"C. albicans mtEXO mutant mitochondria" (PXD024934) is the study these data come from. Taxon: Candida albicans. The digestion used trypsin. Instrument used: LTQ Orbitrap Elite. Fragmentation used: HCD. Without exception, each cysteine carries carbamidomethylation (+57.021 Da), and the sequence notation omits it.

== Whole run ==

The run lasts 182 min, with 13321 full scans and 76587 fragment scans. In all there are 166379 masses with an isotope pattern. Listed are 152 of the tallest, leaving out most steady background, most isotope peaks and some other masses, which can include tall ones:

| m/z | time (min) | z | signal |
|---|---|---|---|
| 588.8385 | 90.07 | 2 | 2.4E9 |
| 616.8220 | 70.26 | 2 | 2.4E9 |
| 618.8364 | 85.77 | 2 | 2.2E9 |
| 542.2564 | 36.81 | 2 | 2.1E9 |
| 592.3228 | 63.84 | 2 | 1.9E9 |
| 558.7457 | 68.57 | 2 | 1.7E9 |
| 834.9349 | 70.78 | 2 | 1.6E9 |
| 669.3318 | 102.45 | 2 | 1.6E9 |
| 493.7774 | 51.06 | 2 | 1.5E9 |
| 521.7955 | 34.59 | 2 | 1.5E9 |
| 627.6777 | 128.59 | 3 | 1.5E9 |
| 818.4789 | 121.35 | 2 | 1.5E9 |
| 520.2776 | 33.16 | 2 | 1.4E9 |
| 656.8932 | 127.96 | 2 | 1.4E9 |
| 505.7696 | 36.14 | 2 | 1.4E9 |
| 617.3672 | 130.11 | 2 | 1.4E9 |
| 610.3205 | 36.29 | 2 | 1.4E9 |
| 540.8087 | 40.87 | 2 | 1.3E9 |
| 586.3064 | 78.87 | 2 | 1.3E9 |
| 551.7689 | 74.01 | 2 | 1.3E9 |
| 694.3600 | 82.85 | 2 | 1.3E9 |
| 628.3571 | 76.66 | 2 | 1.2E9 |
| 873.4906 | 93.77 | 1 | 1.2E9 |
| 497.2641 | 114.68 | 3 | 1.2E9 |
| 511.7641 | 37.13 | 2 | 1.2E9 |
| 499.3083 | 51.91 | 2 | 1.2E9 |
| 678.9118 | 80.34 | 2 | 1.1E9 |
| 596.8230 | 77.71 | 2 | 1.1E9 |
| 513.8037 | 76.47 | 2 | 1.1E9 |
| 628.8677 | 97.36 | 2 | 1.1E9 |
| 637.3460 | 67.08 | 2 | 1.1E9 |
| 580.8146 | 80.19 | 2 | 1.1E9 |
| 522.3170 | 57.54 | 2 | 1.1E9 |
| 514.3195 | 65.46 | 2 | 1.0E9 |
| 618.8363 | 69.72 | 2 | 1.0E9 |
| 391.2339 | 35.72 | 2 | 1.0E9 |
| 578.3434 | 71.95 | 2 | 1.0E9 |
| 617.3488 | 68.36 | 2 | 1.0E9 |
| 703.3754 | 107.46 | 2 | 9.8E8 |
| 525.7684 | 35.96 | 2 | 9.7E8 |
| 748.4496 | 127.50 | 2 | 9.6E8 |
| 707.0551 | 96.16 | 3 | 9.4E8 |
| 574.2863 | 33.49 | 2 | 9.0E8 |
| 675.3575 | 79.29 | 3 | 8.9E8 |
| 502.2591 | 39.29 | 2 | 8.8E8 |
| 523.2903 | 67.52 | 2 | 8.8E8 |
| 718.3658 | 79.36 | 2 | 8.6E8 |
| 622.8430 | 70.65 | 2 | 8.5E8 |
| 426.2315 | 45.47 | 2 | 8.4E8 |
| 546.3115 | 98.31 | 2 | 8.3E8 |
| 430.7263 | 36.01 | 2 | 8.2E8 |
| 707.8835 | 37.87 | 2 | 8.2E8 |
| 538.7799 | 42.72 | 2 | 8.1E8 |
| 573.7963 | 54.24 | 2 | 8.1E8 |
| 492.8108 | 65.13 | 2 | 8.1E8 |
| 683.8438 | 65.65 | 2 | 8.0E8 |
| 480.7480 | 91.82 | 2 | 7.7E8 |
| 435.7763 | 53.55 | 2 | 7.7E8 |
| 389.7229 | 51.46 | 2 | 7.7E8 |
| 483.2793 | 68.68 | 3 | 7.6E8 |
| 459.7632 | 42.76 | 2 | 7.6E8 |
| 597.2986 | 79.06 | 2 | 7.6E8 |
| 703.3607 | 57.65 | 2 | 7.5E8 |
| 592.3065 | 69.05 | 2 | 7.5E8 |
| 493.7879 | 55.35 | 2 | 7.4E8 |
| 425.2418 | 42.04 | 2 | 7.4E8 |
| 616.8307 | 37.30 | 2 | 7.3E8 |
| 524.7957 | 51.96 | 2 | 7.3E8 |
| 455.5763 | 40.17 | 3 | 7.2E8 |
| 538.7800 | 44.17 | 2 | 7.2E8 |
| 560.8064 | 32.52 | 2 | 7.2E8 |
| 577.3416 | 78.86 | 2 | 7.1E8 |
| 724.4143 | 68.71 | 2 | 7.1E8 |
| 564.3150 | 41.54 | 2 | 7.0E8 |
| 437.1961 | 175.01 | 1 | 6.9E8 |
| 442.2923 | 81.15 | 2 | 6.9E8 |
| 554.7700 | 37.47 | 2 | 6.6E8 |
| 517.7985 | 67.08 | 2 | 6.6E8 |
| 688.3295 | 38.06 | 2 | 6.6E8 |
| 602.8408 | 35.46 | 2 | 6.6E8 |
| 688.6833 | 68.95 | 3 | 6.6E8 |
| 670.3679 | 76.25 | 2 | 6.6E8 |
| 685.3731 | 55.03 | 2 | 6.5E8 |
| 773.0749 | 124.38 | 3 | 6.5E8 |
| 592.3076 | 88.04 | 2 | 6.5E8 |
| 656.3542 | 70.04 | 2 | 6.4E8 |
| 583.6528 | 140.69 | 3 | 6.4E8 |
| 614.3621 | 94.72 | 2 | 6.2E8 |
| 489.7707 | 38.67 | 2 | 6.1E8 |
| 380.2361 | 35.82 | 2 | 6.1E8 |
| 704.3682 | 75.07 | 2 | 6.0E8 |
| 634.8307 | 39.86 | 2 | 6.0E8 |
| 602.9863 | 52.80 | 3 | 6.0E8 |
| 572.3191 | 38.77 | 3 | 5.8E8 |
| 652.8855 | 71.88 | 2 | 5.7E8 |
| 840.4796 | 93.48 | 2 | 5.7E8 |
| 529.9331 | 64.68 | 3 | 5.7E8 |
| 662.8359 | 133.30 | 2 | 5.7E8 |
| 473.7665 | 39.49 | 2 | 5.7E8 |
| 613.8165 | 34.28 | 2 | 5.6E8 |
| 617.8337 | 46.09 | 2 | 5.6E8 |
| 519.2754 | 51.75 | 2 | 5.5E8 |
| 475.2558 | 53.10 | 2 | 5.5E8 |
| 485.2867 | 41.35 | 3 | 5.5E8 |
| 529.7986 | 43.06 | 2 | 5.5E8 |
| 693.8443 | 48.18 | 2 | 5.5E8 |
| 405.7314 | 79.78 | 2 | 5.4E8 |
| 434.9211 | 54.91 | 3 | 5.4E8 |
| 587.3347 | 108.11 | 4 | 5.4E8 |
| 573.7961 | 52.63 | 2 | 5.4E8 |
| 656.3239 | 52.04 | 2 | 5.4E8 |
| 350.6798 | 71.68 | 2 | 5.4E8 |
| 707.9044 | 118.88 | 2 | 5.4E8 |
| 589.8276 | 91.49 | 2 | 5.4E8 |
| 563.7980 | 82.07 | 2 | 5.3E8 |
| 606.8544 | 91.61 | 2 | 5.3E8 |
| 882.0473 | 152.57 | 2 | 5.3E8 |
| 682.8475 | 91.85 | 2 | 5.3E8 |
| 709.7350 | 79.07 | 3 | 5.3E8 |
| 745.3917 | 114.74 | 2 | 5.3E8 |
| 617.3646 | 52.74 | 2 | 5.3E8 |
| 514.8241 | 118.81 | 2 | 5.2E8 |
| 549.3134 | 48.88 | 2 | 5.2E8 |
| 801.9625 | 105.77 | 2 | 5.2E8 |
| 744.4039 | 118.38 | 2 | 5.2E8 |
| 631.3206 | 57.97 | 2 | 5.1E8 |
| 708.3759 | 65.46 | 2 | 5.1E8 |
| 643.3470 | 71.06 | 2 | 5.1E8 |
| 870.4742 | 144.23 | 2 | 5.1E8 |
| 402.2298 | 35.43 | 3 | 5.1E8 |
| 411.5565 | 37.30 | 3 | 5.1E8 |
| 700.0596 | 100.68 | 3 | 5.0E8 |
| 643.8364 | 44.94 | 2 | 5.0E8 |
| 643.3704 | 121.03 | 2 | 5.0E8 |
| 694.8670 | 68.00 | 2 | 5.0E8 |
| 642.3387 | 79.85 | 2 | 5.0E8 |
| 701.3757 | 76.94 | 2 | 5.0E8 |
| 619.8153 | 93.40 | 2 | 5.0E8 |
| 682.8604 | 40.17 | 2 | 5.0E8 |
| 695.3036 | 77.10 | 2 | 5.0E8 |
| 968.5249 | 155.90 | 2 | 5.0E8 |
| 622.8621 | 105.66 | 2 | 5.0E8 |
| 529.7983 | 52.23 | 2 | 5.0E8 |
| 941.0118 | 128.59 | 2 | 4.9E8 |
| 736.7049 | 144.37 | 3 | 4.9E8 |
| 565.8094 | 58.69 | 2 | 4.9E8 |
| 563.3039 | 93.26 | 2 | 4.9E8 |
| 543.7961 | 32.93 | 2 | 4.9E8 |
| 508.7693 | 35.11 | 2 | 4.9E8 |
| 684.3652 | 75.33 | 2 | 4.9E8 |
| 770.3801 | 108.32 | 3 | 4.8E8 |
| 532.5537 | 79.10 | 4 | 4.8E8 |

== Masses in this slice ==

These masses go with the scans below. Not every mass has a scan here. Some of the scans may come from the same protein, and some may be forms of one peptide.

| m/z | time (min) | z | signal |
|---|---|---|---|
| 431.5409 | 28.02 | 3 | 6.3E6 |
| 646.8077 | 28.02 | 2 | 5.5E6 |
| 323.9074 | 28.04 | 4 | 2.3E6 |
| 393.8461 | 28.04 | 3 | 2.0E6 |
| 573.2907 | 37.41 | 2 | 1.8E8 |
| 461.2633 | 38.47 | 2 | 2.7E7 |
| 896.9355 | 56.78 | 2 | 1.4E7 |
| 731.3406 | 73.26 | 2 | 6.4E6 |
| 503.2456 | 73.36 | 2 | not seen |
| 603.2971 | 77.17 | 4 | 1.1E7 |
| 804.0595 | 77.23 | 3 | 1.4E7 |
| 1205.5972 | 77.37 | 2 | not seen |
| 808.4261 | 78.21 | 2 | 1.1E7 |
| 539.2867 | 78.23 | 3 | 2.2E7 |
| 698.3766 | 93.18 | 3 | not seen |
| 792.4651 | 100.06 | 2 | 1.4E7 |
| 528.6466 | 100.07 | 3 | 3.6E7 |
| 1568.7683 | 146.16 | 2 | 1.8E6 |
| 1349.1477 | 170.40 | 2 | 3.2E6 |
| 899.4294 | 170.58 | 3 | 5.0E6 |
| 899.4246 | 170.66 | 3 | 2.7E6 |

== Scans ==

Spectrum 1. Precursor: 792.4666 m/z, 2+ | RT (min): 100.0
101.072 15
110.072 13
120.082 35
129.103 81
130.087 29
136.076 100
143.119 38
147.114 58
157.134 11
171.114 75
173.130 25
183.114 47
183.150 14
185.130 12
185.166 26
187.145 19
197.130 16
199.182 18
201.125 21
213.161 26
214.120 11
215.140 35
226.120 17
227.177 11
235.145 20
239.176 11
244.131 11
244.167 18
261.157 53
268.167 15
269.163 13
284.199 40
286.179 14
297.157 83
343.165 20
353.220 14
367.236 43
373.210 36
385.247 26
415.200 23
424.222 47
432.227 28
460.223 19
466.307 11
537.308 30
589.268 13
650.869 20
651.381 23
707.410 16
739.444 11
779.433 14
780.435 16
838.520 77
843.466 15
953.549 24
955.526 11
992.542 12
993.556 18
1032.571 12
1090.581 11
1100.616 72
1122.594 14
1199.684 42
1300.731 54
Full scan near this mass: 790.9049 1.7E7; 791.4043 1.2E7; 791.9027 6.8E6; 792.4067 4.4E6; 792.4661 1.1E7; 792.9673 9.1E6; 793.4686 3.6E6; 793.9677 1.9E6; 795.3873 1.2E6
Peak labels:
129.103 → y1-18
838.520 → y7
171.114 → b2
1100.616 → y9
147.114 → y1
1300.731 → y11
367.236 → b4-18
1199.684 → y10
284.199 → b3
143.119 → a2
373.210 → y3
120.082 → F immonium
130.087 → y1-17
385.247 → b4
953.549 → y8
650.869 → y11^2
707.410 → y12^2
268.167 → AIT-18 internal
286.179 → AIT internal
466.307 → b5-18
739.444 → y6
Possible identities: {"VAITVFDVRPLPEK": "confident"}
From: Sterol-4-alpha-carboxylate 3-dehydrogenase ERG26, decarboxylating (ERG26, Q5A1B0)

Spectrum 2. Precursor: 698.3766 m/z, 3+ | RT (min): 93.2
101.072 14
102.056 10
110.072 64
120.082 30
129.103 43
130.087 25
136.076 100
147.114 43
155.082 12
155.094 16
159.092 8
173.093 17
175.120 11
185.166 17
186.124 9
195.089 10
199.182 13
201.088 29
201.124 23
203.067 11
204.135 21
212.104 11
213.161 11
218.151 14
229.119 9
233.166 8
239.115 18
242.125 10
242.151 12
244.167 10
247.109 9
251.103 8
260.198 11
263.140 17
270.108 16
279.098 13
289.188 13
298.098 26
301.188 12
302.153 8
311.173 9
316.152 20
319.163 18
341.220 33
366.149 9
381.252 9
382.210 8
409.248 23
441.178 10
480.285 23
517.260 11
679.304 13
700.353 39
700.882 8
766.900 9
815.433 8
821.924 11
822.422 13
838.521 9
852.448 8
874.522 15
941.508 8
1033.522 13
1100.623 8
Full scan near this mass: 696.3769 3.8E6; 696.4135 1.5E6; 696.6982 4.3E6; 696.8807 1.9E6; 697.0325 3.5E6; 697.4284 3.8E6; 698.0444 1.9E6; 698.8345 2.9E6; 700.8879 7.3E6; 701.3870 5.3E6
Peak labels:
110.072 → H immonium
129.103 → y1-18
147.114 → y1
120.082 → F immonium
298.098 → b2
130.087 → y1-17
270.108 → a2
679.304 → b6
102.056 → E immonium
838.521 → y7
1100.623 → y9
Possible identities: {"HCPNVAITVFDVRPLPEK as its M+1 isotope": "possible"}
From: Sterol-4-alpha-carboxylate 3-dehydrogenase ERG26, decarboxylating (ERG26, Q5A1B0), if the peptide is right

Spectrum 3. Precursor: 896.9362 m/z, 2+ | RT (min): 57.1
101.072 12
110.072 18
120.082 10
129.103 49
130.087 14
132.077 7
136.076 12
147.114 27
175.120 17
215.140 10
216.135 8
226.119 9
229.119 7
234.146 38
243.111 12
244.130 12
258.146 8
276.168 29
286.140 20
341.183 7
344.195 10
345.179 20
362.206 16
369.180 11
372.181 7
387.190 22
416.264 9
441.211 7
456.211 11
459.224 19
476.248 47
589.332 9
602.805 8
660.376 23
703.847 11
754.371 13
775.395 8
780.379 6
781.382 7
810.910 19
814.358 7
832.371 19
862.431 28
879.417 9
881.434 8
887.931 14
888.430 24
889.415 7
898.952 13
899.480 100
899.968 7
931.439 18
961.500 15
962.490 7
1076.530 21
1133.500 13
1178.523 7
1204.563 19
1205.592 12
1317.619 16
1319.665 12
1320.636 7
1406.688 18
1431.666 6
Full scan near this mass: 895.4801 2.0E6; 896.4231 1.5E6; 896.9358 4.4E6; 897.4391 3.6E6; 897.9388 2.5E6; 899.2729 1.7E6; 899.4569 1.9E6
Peak labels:
129.103 → y1-18
476.248 → y4
234.146 → y2
862.431 → y8
147.114 → y1
888.430 → precursor-17^2
660.376 → y6
387.190 → b4
1076.530 → y10
286.140 → b3
345.179 → y3-17
832.371 → b8
810.910 → y15^2
459.224 → y4-17
931.439 → b9
1406.688 → y13
362.206 → y3
1317.619 → b13
961.500 → y9
130.087 → y1-17
887.931 → precursor-18^2
1133.500 → b11
754.371 → y14^2
243.111 → NQ internal
1319.665 → y12
244.130 → DK internal
101.072 → Q immonium
703.847 → y13^2
456.211 → b5-18
369.180 → b4-18
215.140 → LT internal
344.195 → y3-18
589.332 → y5
258.146 → a3
775.395 → y7
216.135 → y2-18
229.119 → DL internal
814.358 → b8-18
1431.666 → b14
Possible identities: {"GDLTSDKDVSDAINQSK": "confident"}
From: Sterol-4-alpha-carboxylate 3-dehydrogenase ERG26, decarboxylating (ERG26, Q5A1B0)

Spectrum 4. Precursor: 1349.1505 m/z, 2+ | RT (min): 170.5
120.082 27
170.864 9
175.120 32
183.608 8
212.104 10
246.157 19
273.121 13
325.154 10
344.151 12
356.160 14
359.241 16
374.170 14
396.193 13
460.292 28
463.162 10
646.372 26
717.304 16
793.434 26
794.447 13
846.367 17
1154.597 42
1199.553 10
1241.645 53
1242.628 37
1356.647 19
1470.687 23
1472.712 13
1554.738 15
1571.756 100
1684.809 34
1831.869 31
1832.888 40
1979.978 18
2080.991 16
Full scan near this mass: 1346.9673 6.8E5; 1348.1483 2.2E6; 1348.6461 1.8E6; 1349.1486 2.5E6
Peak labels:
1571.756 → y13
1241.645 → y10
1154.597 → y9
1684.809 → y14
175.120 → y1
1831.869 → y15
460.292 → y4
120.082 → F immonium
793.434 → y6
646.372 → y5
1470.687 → y12
1356.647 → y11
246.157 → y2
846.367 → b8-18
717.304 → b7
359.241 → y3
1554.738 → y13-17
374.170 → SGQT internal
273.121 → SGQ internal
396.193 → TFF internal
344.151 → b3
Possible identities: {"DDISGQTFFITNDSPTYFWTLAR as its M+2 isotope": "confident"}
From: Sterol-4-alpha-carboxylate 3-dehydrogenase ERG26, decarboxylating (ERG26, Q5A1B0)

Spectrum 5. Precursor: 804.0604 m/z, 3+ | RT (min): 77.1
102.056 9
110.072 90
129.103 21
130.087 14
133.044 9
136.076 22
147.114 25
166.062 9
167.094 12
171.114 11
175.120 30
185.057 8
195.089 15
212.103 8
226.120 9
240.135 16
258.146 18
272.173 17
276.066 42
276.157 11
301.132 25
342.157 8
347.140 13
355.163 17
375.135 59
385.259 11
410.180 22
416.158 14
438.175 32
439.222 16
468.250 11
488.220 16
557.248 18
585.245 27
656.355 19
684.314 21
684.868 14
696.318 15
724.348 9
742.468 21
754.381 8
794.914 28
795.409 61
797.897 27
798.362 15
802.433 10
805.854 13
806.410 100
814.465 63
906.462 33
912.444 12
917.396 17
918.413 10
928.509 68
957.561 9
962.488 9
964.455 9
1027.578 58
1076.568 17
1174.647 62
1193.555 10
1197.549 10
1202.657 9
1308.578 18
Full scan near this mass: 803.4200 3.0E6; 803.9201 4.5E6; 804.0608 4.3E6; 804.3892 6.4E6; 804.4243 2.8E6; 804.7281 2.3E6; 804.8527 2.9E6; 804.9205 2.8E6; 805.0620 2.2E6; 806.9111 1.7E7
Peak labels:
110.072 → H immonium
375.135 → b3
276.066 → b2
906.462 → y7
147.114 → y1
136.076 → Y immonium
129.103 → y1-18
258.146 → y2-18
355.163 → PQE internal
1076.568 → y9
439.222 → y3
488.220 → b4
696.318 → b13^2
130.087 → y1-17
347.140 → a3
912.444 → y16^2
276.157 → y2
468.250 → LPQE internal
1197.549 → b11
133.044 → a1
724.348 → b6
102.056 → E immonium
Possible identities: {"CDVIVHSASPMHGLPQEIYEK": "confident"}
From: Sterol-4-alpha-carboxylate 3-dehydrogenase ERG26, decarboxylating (ERG26, Q5A1B0)

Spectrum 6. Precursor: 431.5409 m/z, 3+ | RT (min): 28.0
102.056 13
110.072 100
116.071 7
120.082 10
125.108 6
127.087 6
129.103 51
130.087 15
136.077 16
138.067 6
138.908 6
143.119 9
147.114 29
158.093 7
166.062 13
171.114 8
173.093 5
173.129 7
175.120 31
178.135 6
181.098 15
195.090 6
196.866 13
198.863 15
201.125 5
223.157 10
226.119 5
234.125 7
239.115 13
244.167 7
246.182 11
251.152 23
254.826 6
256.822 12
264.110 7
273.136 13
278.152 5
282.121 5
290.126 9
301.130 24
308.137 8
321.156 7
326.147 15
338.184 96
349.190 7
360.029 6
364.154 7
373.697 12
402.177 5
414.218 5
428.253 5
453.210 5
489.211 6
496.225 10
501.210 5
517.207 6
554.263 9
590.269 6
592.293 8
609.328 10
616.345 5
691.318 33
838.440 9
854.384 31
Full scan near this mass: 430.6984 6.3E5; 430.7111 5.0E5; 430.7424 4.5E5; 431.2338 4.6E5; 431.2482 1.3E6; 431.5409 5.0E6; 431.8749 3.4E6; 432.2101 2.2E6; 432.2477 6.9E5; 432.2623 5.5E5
Peak labels:
110.072 → H immonium
338.184 → y2
691.318 → y5
854.384 → y6
175.120 → y1
301.130 → HY internal
136.077 → Y immonium
326.147 → STH internal
239.115 → TH internal
273.136 → HY-28 internal
496.225 → y7^2
554.263 → y4
308.137 → STH-18 internal
321.156 → y2-17
158.093 → y1-17
173.129 → a2
489.211 → STHY internal
590.269 → y9^2
517.207 → YHTD internal
402.177 → THY internal
453.210 → y3
201.125 → b2
Possible identities: {"ISTHYHTDYR": "confident"}
From: ER membrane protein complex subunit 5 (CAALFM_CR02380CA, A0A1D8PS74)

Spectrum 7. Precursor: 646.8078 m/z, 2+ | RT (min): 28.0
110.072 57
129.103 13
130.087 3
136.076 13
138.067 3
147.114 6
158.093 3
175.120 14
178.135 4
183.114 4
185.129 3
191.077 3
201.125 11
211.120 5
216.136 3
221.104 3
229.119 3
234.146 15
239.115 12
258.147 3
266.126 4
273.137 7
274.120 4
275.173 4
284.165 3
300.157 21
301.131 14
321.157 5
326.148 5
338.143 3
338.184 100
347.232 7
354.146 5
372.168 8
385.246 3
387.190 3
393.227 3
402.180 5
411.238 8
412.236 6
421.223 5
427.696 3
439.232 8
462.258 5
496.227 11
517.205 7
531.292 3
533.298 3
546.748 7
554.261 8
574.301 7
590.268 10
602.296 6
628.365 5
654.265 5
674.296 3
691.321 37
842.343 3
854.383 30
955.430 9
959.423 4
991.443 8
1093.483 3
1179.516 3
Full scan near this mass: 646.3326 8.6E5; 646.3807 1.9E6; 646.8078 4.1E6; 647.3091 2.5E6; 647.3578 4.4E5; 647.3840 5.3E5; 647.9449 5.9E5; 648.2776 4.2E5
Same neutral mass as scan 6, in a different charge state and at about the same time. The peaks in common include that scan's b2, y1, y2, y4, y5, y6, y7^2 and y9^2.
Peak labels:
338.184 → y2
110.072 → H immonium
691.321 → y5
854.383 → y6
175.120 → y1
301.131 → HY internal
136.076 → Y immonium
239.115 → TH internal
496.227 → y7^2
201.125 → b2
590.268 → y9^2
955.430 → b8
991.443 → y7
439.232 → b4
411.238 → a4
554.261 → y4
273.137 → HY-28 internal
546.748 → y8^2
517.205 → YHTD internal
574.301 → a5
602.296 → b5
354.146 → HTD internal
326.148 → STH internal
321.157 → y2-17
402.180 → THY internal
211.120 → TH-28 internal
421.223 → b4-18
183.114 → b2-18
1179.516 → y9
674.296 → y5-17
284.165 → b3-18
158.093 → y1-17
427.696 → y6^2
221.104 → TH-18 internal
Possible identities: {"ISTHYHTDYR": "confident"}
From: ER membrane protein complex subunit 5 (CAALFM_CR02380CA, A0A1D8PS74)

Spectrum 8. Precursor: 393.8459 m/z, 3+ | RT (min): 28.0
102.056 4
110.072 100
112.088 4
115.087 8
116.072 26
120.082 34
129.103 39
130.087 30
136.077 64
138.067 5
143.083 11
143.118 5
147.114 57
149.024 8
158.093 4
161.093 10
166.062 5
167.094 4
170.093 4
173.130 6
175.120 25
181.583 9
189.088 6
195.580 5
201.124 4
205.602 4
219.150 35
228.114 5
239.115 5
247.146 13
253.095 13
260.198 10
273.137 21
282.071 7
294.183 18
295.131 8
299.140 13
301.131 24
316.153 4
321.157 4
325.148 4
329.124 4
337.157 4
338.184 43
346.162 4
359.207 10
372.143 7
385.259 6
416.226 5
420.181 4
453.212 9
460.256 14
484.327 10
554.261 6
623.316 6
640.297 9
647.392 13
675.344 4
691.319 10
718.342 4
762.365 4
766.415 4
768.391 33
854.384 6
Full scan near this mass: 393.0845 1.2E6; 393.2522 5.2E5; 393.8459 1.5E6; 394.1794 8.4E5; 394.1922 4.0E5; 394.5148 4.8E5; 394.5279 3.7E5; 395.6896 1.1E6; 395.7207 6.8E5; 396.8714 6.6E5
Against scan 6, the neutral mass is about 113.09 Da lighter. The two peak together, so the shorter may have broken off the longer in the ion source. The peaks in common include scan 6's y1, y2, y3, y4, y5 and y6.
Peak labels:
110.072 → H immonium
136.077 → Y immonium
338.184 → y2
175.120 → y1
161.093 → a2
691.319 → y5
453.212 → y3
554.261 → y4
854.384 → y6
189.088 → b2
337.157 → y5-18^2
346.162 → y5^2
112.088 → R-17 immonium
321.157 → y2-17
158.093 → y1-17
Possible identities: {"STHYHTDYR": "confident"}
From: ER membrane protein complex subunit 5 (CAALFM_CR02380CA, A0A1D8PS74)

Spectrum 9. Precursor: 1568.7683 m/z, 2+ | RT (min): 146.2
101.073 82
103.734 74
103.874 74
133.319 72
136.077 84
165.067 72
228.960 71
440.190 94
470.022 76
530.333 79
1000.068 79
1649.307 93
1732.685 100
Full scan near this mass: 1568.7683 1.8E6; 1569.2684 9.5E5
Peak labels:
136.077 → Y immonium
530.333 → y5
Possible identities: {"YQLGDNNNLFDWTYVGNVADAHVLAAQK": "possible"}
From: Sterol-4-alpha-carboxylate 3-dehydrogenase ERG26, decarboxylating (ERG26, Q5A1B0), if the peptide is right

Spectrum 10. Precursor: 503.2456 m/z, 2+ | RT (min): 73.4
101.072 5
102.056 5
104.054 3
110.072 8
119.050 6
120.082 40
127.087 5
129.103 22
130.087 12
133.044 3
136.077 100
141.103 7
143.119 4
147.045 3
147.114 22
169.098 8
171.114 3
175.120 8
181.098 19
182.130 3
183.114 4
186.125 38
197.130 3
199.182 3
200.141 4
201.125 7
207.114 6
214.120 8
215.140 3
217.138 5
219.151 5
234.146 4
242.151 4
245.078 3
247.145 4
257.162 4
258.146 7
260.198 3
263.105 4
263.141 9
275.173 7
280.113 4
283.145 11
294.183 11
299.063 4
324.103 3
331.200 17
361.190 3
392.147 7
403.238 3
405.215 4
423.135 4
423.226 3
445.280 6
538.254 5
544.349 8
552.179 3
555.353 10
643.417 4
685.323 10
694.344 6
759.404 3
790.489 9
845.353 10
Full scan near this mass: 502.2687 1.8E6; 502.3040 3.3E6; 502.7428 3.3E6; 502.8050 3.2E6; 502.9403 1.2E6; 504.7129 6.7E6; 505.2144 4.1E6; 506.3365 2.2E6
Peak labels:
136.077 → Y immonium
120.082 → F immonium
129.103 → y1-18
147.114 → y1
331.200 → y3
130.087 → y1-17
283.145 → a2
694.344 → y6
234.146 → y2
Possible identities: {"YFTFDPSK as its M+1 isotope": "possible"}
From: Sterol-4-alpha-carboxylate 3-dehydrogenase ERG26, decarboxylating (ERG26, Q5A1B0), if the peptide is right

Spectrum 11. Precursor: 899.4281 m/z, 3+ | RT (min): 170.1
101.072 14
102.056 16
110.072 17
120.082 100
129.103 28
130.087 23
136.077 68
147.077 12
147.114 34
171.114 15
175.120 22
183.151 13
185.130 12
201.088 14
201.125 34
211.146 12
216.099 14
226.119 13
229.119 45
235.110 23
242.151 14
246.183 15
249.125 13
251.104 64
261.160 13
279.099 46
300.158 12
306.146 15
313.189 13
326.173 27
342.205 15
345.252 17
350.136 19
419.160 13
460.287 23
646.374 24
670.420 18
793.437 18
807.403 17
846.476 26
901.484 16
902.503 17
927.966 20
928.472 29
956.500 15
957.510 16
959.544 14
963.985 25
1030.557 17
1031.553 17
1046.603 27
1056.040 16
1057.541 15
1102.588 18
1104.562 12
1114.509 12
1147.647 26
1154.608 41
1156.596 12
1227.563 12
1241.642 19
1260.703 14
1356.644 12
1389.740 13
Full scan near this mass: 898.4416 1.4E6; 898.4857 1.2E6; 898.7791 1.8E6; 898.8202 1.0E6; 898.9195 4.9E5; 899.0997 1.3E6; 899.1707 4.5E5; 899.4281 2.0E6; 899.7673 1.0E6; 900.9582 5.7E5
Peak labels:
120.082 → F immonium
136.077 → Y immonium
1154.608 → y9
646.374 → y5
460.287 → y4
175.120 → y1
1241.642 → y10
793.437 → y6
957.510 → y7+i
1057.541 → y8
956.500 → y7
101.072 → Q immonium
1356.644 → y11
Possible identities: {"DDISGQTFFITN[+0.9840]DSPTYFWTLAR": "possible", "DDISGQTFFITNDSPTYFWTLAR as its M+1 isotope": "unlikely", "DDISGQ[+0.9840]TFFITNDSPTYFWTLAR": "unlikely"}
From: Sterol-4-alpha-carboxylate 3-dehydrogenase ERG26, decarboxylating (ERG26, Q5A1B0)

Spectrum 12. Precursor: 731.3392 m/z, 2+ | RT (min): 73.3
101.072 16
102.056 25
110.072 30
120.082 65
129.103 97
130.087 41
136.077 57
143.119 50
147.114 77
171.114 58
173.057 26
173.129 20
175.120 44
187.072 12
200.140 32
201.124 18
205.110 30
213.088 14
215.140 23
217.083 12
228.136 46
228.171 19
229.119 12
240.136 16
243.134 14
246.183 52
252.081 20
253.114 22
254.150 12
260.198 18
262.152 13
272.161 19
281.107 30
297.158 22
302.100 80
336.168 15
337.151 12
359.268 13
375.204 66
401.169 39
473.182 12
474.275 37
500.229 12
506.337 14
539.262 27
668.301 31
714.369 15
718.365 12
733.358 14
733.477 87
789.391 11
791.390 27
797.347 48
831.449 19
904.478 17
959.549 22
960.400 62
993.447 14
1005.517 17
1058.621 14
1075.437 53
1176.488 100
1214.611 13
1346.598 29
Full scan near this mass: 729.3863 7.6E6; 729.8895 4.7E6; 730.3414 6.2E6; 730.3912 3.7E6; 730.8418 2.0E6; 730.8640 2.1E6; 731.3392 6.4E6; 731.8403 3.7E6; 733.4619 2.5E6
Peak labels:
1176.488 → y9
171.114 → b2
136.077 → Y immonium
1075.437 → y8
143.119 → a2
797.347 → y6
175.120 → y1
668.301 → y5
1346.598 → y11
539.262 → y4
102.056 → E immonium
272.161 → GIT internal
262.152 → y2
254.150 → GIT-18 internal
Possible identities: {"IGITDYEEYNSR as its M+2 isotope": "probable"}
From: ER membrane protein complex subunit 5 (CAALFM_CR02380CA, A0A1D8PS74)

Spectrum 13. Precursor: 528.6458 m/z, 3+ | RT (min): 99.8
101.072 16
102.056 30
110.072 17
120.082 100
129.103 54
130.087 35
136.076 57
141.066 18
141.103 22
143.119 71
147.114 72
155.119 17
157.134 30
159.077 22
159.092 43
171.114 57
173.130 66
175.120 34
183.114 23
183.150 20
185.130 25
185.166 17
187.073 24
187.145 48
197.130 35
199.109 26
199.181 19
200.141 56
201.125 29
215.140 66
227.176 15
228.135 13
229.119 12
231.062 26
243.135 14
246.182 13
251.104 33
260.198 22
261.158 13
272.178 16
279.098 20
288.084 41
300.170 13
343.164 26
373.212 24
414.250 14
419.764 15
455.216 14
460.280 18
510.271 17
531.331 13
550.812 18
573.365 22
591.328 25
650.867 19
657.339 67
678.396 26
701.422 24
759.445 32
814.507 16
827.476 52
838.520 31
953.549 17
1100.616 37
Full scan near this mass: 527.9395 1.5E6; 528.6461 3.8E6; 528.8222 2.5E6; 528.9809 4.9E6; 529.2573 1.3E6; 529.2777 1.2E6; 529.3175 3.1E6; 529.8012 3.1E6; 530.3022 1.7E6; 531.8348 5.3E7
The same neutral mass as scan 1, in a different charge state and at about the same time. Shared peaks include that scan's b2, y1, y3, y7, y8, y9 and y11^2.
Peak labels:
120.082 → F immonium
147.114 → y1
143.119 → a2
171.114 → b2
129.103 → y1-18
827.476 → b8-18
1100.616 → y9
130.087 → y1-17
838.520 → y7
102.056 → E immonium
373.212 → y3
650.867 → y11^2
550.812 → y9^2
953.549 → y8
419.764 → y7^2
Possible identities: {"VAITVFDVRPLPEK": "confident"}
From: Sterol-4-alpha-carboxylate 3-dehydrogenase ERG26, decarboxylating (ERG26, Q5A1B0)

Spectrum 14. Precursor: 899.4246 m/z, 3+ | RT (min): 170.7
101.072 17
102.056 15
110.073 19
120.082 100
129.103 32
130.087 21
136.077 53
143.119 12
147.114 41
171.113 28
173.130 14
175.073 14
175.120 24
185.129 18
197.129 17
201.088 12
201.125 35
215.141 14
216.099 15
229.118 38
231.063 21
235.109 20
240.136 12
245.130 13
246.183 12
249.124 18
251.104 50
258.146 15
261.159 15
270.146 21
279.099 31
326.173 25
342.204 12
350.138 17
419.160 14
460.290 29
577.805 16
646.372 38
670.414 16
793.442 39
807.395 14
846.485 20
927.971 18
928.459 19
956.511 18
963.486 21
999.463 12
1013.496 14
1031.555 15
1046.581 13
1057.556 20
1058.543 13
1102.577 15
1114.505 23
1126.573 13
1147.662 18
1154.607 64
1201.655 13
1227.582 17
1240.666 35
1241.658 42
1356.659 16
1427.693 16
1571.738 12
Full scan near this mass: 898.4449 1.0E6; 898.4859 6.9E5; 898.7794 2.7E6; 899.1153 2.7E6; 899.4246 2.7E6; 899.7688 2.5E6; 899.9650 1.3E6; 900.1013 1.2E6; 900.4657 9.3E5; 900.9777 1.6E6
Peak labels:
120.082 → F immonium
1154.607 → y9
136.077 → Y immonium
793.442 → y6
646.372 → y5
460.290 → y4
175.120 → y1
231.063 → b2
1057.556 → y8
956.511 → y7
101.072 → Q immonium
577.805 → y9^2
1356.659 → y11
258.146 → ISG internal
240.136 → ISG-18 internal
Possible identities: {"DDISGQTFFITN[+0.9840]DSPTYFWTLAR": "possible", "DDISGQ[+0.9840]TFFITNDSPTYFWTLAR": "unlikely", "DDISGQTFFITNDSPTYFWTLAR as its M+1 isotope": "unlikely"}
From: Sterol-4-alpha-carboxylate 3-dehydrogenase ERG26, decarboxylating (ERG26, Q5A1B0)

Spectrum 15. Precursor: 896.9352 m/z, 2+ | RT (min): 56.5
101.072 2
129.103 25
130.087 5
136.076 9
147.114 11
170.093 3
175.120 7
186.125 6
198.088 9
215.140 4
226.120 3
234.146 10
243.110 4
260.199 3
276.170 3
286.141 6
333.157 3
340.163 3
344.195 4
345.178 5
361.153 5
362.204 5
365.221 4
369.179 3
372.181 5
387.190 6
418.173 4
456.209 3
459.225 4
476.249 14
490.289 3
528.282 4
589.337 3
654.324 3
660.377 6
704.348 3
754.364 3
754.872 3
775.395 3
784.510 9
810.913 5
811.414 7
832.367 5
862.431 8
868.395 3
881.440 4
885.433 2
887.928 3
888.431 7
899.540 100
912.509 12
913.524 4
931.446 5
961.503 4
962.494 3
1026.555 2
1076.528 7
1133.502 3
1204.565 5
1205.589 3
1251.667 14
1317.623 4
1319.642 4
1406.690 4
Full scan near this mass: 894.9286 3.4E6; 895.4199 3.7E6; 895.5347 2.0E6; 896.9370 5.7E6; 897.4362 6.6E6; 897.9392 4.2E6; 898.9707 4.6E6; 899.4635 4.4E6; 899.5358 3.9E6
The same precursor as scan 3. Shared peaks include scan 3's y7, y8, y9, y10, y12, y13, y14^2 and y15^2.
Peak labels:
129.103 → y1-18
476.249 → y4
147.114 → y1
234.146 → y2
862.431 → y8
1076.528 → y10
811.414 → y15^2+i
888.431 → precursor-17^2
660.377 → y6
387.190 → b4
286.141 → b3
832.367 → b8
810.913 → y15^2
130.087 → y1-17
345.178 → y3-17
362.204 → y3
931.446 → b9
1406.690 → y13
1317.623 → b13
459.225 → y4-17
961.503 → y9
1319.642 → y12
344.195 → y3-18
369.179 → b4-18
754.872 → y14^2+i
754.364 → y14^2
1133.502 → b11
887.928 → precursor-18^2
456.209 → b5-18
589.337 → y5
775.395 → y7
101.072 → Q immonium
Possible identities: {"GDLTSDKDVSDAINQSK": "confident"}
From: Sterol-4-alpha-carboxylate 3-dehydrogenase ERG26, decarboxylating (ERG26, Q5A1B0)

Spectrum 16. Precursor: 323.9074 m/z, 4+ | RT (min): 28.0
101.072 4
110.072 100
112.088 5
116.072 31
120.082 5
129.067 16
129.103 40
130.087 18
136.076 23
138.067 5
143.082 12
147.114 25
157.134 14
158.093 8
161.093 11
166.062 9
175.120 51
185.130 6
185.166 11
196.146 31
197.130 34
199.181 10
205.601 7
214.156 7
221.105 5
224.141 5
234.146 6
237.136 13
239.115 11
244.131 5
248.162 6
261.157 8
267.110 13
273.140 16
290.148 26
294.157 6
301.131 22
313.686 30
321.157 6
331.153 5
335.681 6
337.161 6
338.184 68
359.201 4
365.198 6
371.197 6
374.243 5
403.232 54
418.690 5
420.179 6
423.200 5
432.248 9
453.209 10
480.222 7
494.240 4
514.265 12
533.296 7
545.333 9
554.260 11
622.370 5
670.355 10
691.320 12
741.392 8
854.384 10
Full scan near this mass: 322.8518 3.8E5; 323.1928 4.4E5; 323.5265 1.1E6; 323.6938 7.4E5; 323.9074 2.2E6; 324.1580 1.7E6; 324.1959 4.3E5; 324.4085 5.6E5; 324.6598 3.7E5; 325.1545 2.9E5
The same neutral mass as scan 6, at another charge and at about the same time. Shared peaks include scan 6's y1, y2, y3, y4, y5 and y6.
Peak labels:
110.072 → H immonium
338.184 → y2
175.120 → y1
136.076 → Y immonium
691.320 → y5
554.260 → y4
453.209 → y3
854.384 → y6
158.093 → y1-17
337.161 → y5-18^2
321.157 → y2-17
418.690 → y6-18^2
112.088 → R-17 immonium
331.153 → y7^3
Possible identities: {"ISTHYHTDYR": "confident"}
From: ER membrane protein complex subunit 5 (CAALFM_CR02380CA, A0A1D8PS74)

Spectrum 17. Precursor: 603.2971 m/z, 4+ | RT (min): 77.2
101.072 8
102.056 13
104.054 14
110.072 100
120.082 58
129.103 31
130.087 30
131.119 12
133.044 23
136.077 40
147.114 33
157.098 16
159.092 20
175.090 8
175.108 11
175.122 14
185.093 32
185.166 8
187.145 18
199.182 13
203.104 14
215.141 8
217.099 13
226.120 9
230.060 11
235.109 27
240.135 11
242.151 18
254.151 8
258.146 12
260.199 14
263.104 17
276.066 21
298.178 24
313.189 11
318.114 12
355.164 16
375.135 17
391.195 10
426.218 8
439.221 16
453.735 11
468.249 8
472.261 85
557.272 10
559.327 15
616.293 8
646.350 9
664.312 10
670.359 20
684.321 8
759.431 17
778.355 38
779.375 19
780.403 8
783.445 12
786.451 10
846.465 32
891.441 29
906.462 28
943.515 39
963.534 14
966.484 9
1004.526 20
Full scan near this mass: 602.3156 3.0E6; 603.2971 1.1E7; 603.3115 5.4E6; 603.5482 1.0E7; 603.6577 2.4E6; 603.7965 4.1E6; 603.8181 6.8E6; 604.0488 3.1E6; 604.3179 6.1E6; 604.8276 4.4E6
Same neutral mass as scan 5, at another charge and at about the same time. Shared peaks include that scan's b2, b3, y1, y3 and y7.
Peak labels:
110.072 → H immonium
136.077 → Y immonium
147.114 → y1
129.103 → y1-18
130.087 → y1-17
906.462 → y7
133.044 → a1
276.066 → b2
375.135 → b3
355.164 → PQE internal
439.221 → y3
104.054 → M immonium
102.056 → E immonium
258.146 → y2-18
453.735 → y7^2
101.072 → Q immonium
468.249 → LPQE internal
Possible identities: {"CDVIVHSASPMHGLPQEIYEK": "probable"}
From: Sterol-4-alpha-carboxylate 3-dehydrogenase ERG26, decarboxylating (ERG26, Q5A1B0)
Likely also present: TTLLNCLSER, 2+, precursor 603.81. Ions: y1 175.122, b2 203.104, y3 391.195, y5 664.312, y6 778.355, y7 891.441, y8 1004.526

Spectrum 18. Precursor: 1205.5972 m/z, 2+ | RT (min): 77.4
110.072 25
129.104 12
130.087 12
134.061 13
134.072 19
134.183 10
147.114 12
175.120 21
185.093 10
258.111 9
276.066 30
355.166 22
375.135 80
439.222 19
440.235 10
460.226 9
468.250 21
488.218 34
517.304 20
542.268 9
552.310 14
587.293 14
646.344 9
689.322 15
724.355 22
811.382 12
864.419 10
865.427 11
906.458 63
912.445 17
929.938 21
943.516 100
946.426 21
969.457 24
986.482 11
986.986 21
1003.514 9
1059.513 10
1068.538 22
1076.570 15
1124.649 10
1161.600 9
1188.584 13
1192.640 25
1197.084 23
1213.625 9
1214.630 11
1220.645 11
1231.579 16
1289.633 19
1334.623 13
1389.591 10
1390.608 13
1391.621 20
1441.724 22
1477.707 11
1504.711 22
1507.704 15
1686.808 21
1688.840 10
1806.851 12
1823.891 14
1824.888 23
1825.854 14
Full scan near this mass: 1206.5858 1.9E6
The same neutral mass as scan 5, in a different charge state and at about the same time. The peaks in common include scan 5's b3, b4, b6, y1, y3, y7, y9 and y16^2.
Peak labels:
375.135 → b3
906.458 → y7
488.218 → b4
276.066 → b2
110.072 → H immonium
969.457 → b9
1197.084 → precursor-17^2
1824.888 → y16+i
355.166 → PQE internal
1504.711 → b14
1441.724 → y12
724.355 → b6
468.250 → LPQE internal
986.986 → b18^2+i
929.938 → b17^2
1686.808 → y15
1391.621 → b13
439.222 → y3
912.445 → y16^2
1076.570 → y9
552.310 → y4
587.293 → b5
1823.891 → y16
1334.623 → b12
147.114 → y1
811.382 → b7
129.104 → y1-18
130.087 → y1-17
1806.851 → y16-17
986.482 → b18^2
1214.630 → y10+i
865.427 → b16^2
1059.513 → b19-17^2
185.093 → SP internal
864.419 → b8-18
460.226 → a4
258.111 → QE internal
1213.625 → y10
Possible identities: {"CDVIVHSASPMHGLPQEIYEK": "probable"}
From: Sterol-4-alpha-carboxylate 3-dehydrogenase ERG26, decarboxylating (ERG26, Q5A1B0)

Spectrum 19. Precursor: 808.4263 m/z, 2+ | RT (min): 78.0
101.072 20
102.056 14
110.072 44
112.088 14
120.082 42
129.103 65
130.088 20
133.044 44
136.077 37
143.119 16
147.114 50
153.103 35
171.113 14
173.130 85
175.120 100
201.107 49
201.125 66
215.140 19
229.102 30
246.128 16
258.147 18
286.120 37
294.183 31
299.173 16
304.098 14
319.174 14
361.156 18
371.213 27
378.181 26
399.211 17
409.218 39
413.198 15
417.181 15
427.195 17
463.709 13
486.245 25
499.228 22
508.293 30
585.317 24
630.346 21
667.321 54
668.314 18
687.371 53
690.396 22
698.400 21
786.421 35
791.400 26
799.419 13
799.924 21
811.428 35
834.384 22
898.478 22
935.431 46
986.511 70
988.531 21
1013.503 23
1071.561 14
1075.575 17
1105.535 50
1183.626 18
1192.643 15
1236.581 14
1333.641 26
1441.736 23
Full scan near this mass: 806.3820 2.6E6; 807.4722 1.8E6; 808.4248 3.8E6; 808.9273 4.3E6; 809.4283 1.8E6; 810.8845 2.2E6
Peak labels:
175.120 → y1
173.130 → a2
986.511 → y10
201.125 → b2
133.044 → C(cam) immonium
120.082 → F immonium
1441.736 → b14
630.346 → b5
799.924 → precursor-18^2+i
361.156 → b3
427.195 → y4-17
112.088 → R-17 immonium
799.419 → precursor-18^2
Possible identities: {"TVCLRPAGIFGPGDR": "probable"}
From: Sterol-4-alpha-carboxylate 3-dehydrogenase ERG26, decarboxylating (ERG26, Q5A1B0)
Likely also present: NGIPMGITNENVCAK, 2+, precursor 809.39. Ions: y1 147.114, y3 378.181, y7 834.384, y8 935.431, y10 1105.535, y11 1236.581, y12 1333.641

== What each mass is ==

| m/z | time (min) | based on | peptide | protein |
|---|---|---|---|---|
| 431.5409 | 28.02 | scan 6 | ISTHYHTDYR | ER membrane protein complex subunit 5 (A0A1D8PS74) |
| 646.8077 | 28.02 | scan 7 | ISTHYHTDYR | ER membrane protein complex subunit 5 (A0A1D8PS74) |
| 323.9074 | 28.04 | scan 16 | ISTHYHTDYR | ER membrane protein complex subunit 5 (A0A1D8PS74) |
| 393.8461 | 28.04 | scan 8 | STHYHTDYR | ER membrane protein complex subunit 5 (A0A1D8PS74) |
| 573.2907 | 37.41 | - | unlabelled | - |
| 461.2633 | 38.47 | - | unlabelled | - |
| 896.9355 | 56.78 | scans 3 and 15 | GDLTSDKDVSDAINQSK | ERG26 |
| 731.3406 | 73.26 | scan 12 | IGITDYEEYNSR as its M+2 isotope | ER membrane protein complex subunit 5 (A0A1D8PS74) |
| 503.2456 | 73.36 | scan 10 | YFTFDPSK as its M+1 isotope (uncertain) | ERG26, if the peptide is right |
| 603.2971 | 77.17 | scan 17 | CDVIVHSASPMHGLPQEIYEK | ERG26 |
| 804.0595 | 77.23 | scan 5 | CDVIVHSASPMHGLPQEIYEK | ERG26 |
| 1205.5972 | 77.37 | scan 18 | CDVIVHSASPMHGLPQEIYEK | ERG26 |
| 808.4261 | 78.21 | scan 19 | TVCLRPAGIFGPGDR | ERG26 |
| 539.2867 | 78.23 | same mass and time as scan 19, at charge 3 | TVCLRPAGIFGPGDR | ERG26 |
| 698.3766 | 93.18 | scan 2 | HCPNVAITVFDVRPLPEK as its M+1 isotope (uncertain) | ERG26, if the peptide is right |
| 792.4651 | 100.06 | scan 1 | VAITVFDVRPLPEK | ERG26 |
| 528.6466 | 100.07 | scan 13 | VAITVFDVRPLPEK | ERG26 |
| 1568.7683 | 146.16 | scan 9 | YQLGDNNNLFDWTYVGNVADAHVLAAQK (uncertain) | ERG26, if the peptide is right |
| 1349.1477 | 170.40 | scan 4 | DDISGQTFFITNDSPTYFWTLAR as its M+2 isotope | ERG26 |
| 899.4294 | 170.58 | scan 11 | DDISGQTFFITN[+0.9840]DSPTYFWTLAR (uncertain) | ERG26 |
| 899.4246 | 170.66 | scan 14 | DDISGQTFFITN[+0.9840]DSPTYFWTLAR (uncertain) | ERG26 |

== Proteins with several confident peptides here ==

- Scans 1, 3, 4, 5, 11, 13, 14, 15, 17, 18 and 19: 5 peptides of Sterol-4-alpha-carboxylate 3-dehydrogenase ERG26, decarboxylating (ERG26, Q5A1B0). These scans cover residues 32-45, 62-99, 174-188 and 240-262 of its 350 residues. Scans 2, 9 and 10 may belong here too.
- Scans 6, 7, 8, 12 and 16: 3 peptides of ER membrane protein complex subunit 5 (CAALFM_CR02380CA, A0A1D8PS74). These scans cover residues 31-40 and 104-115 of its 135 residues.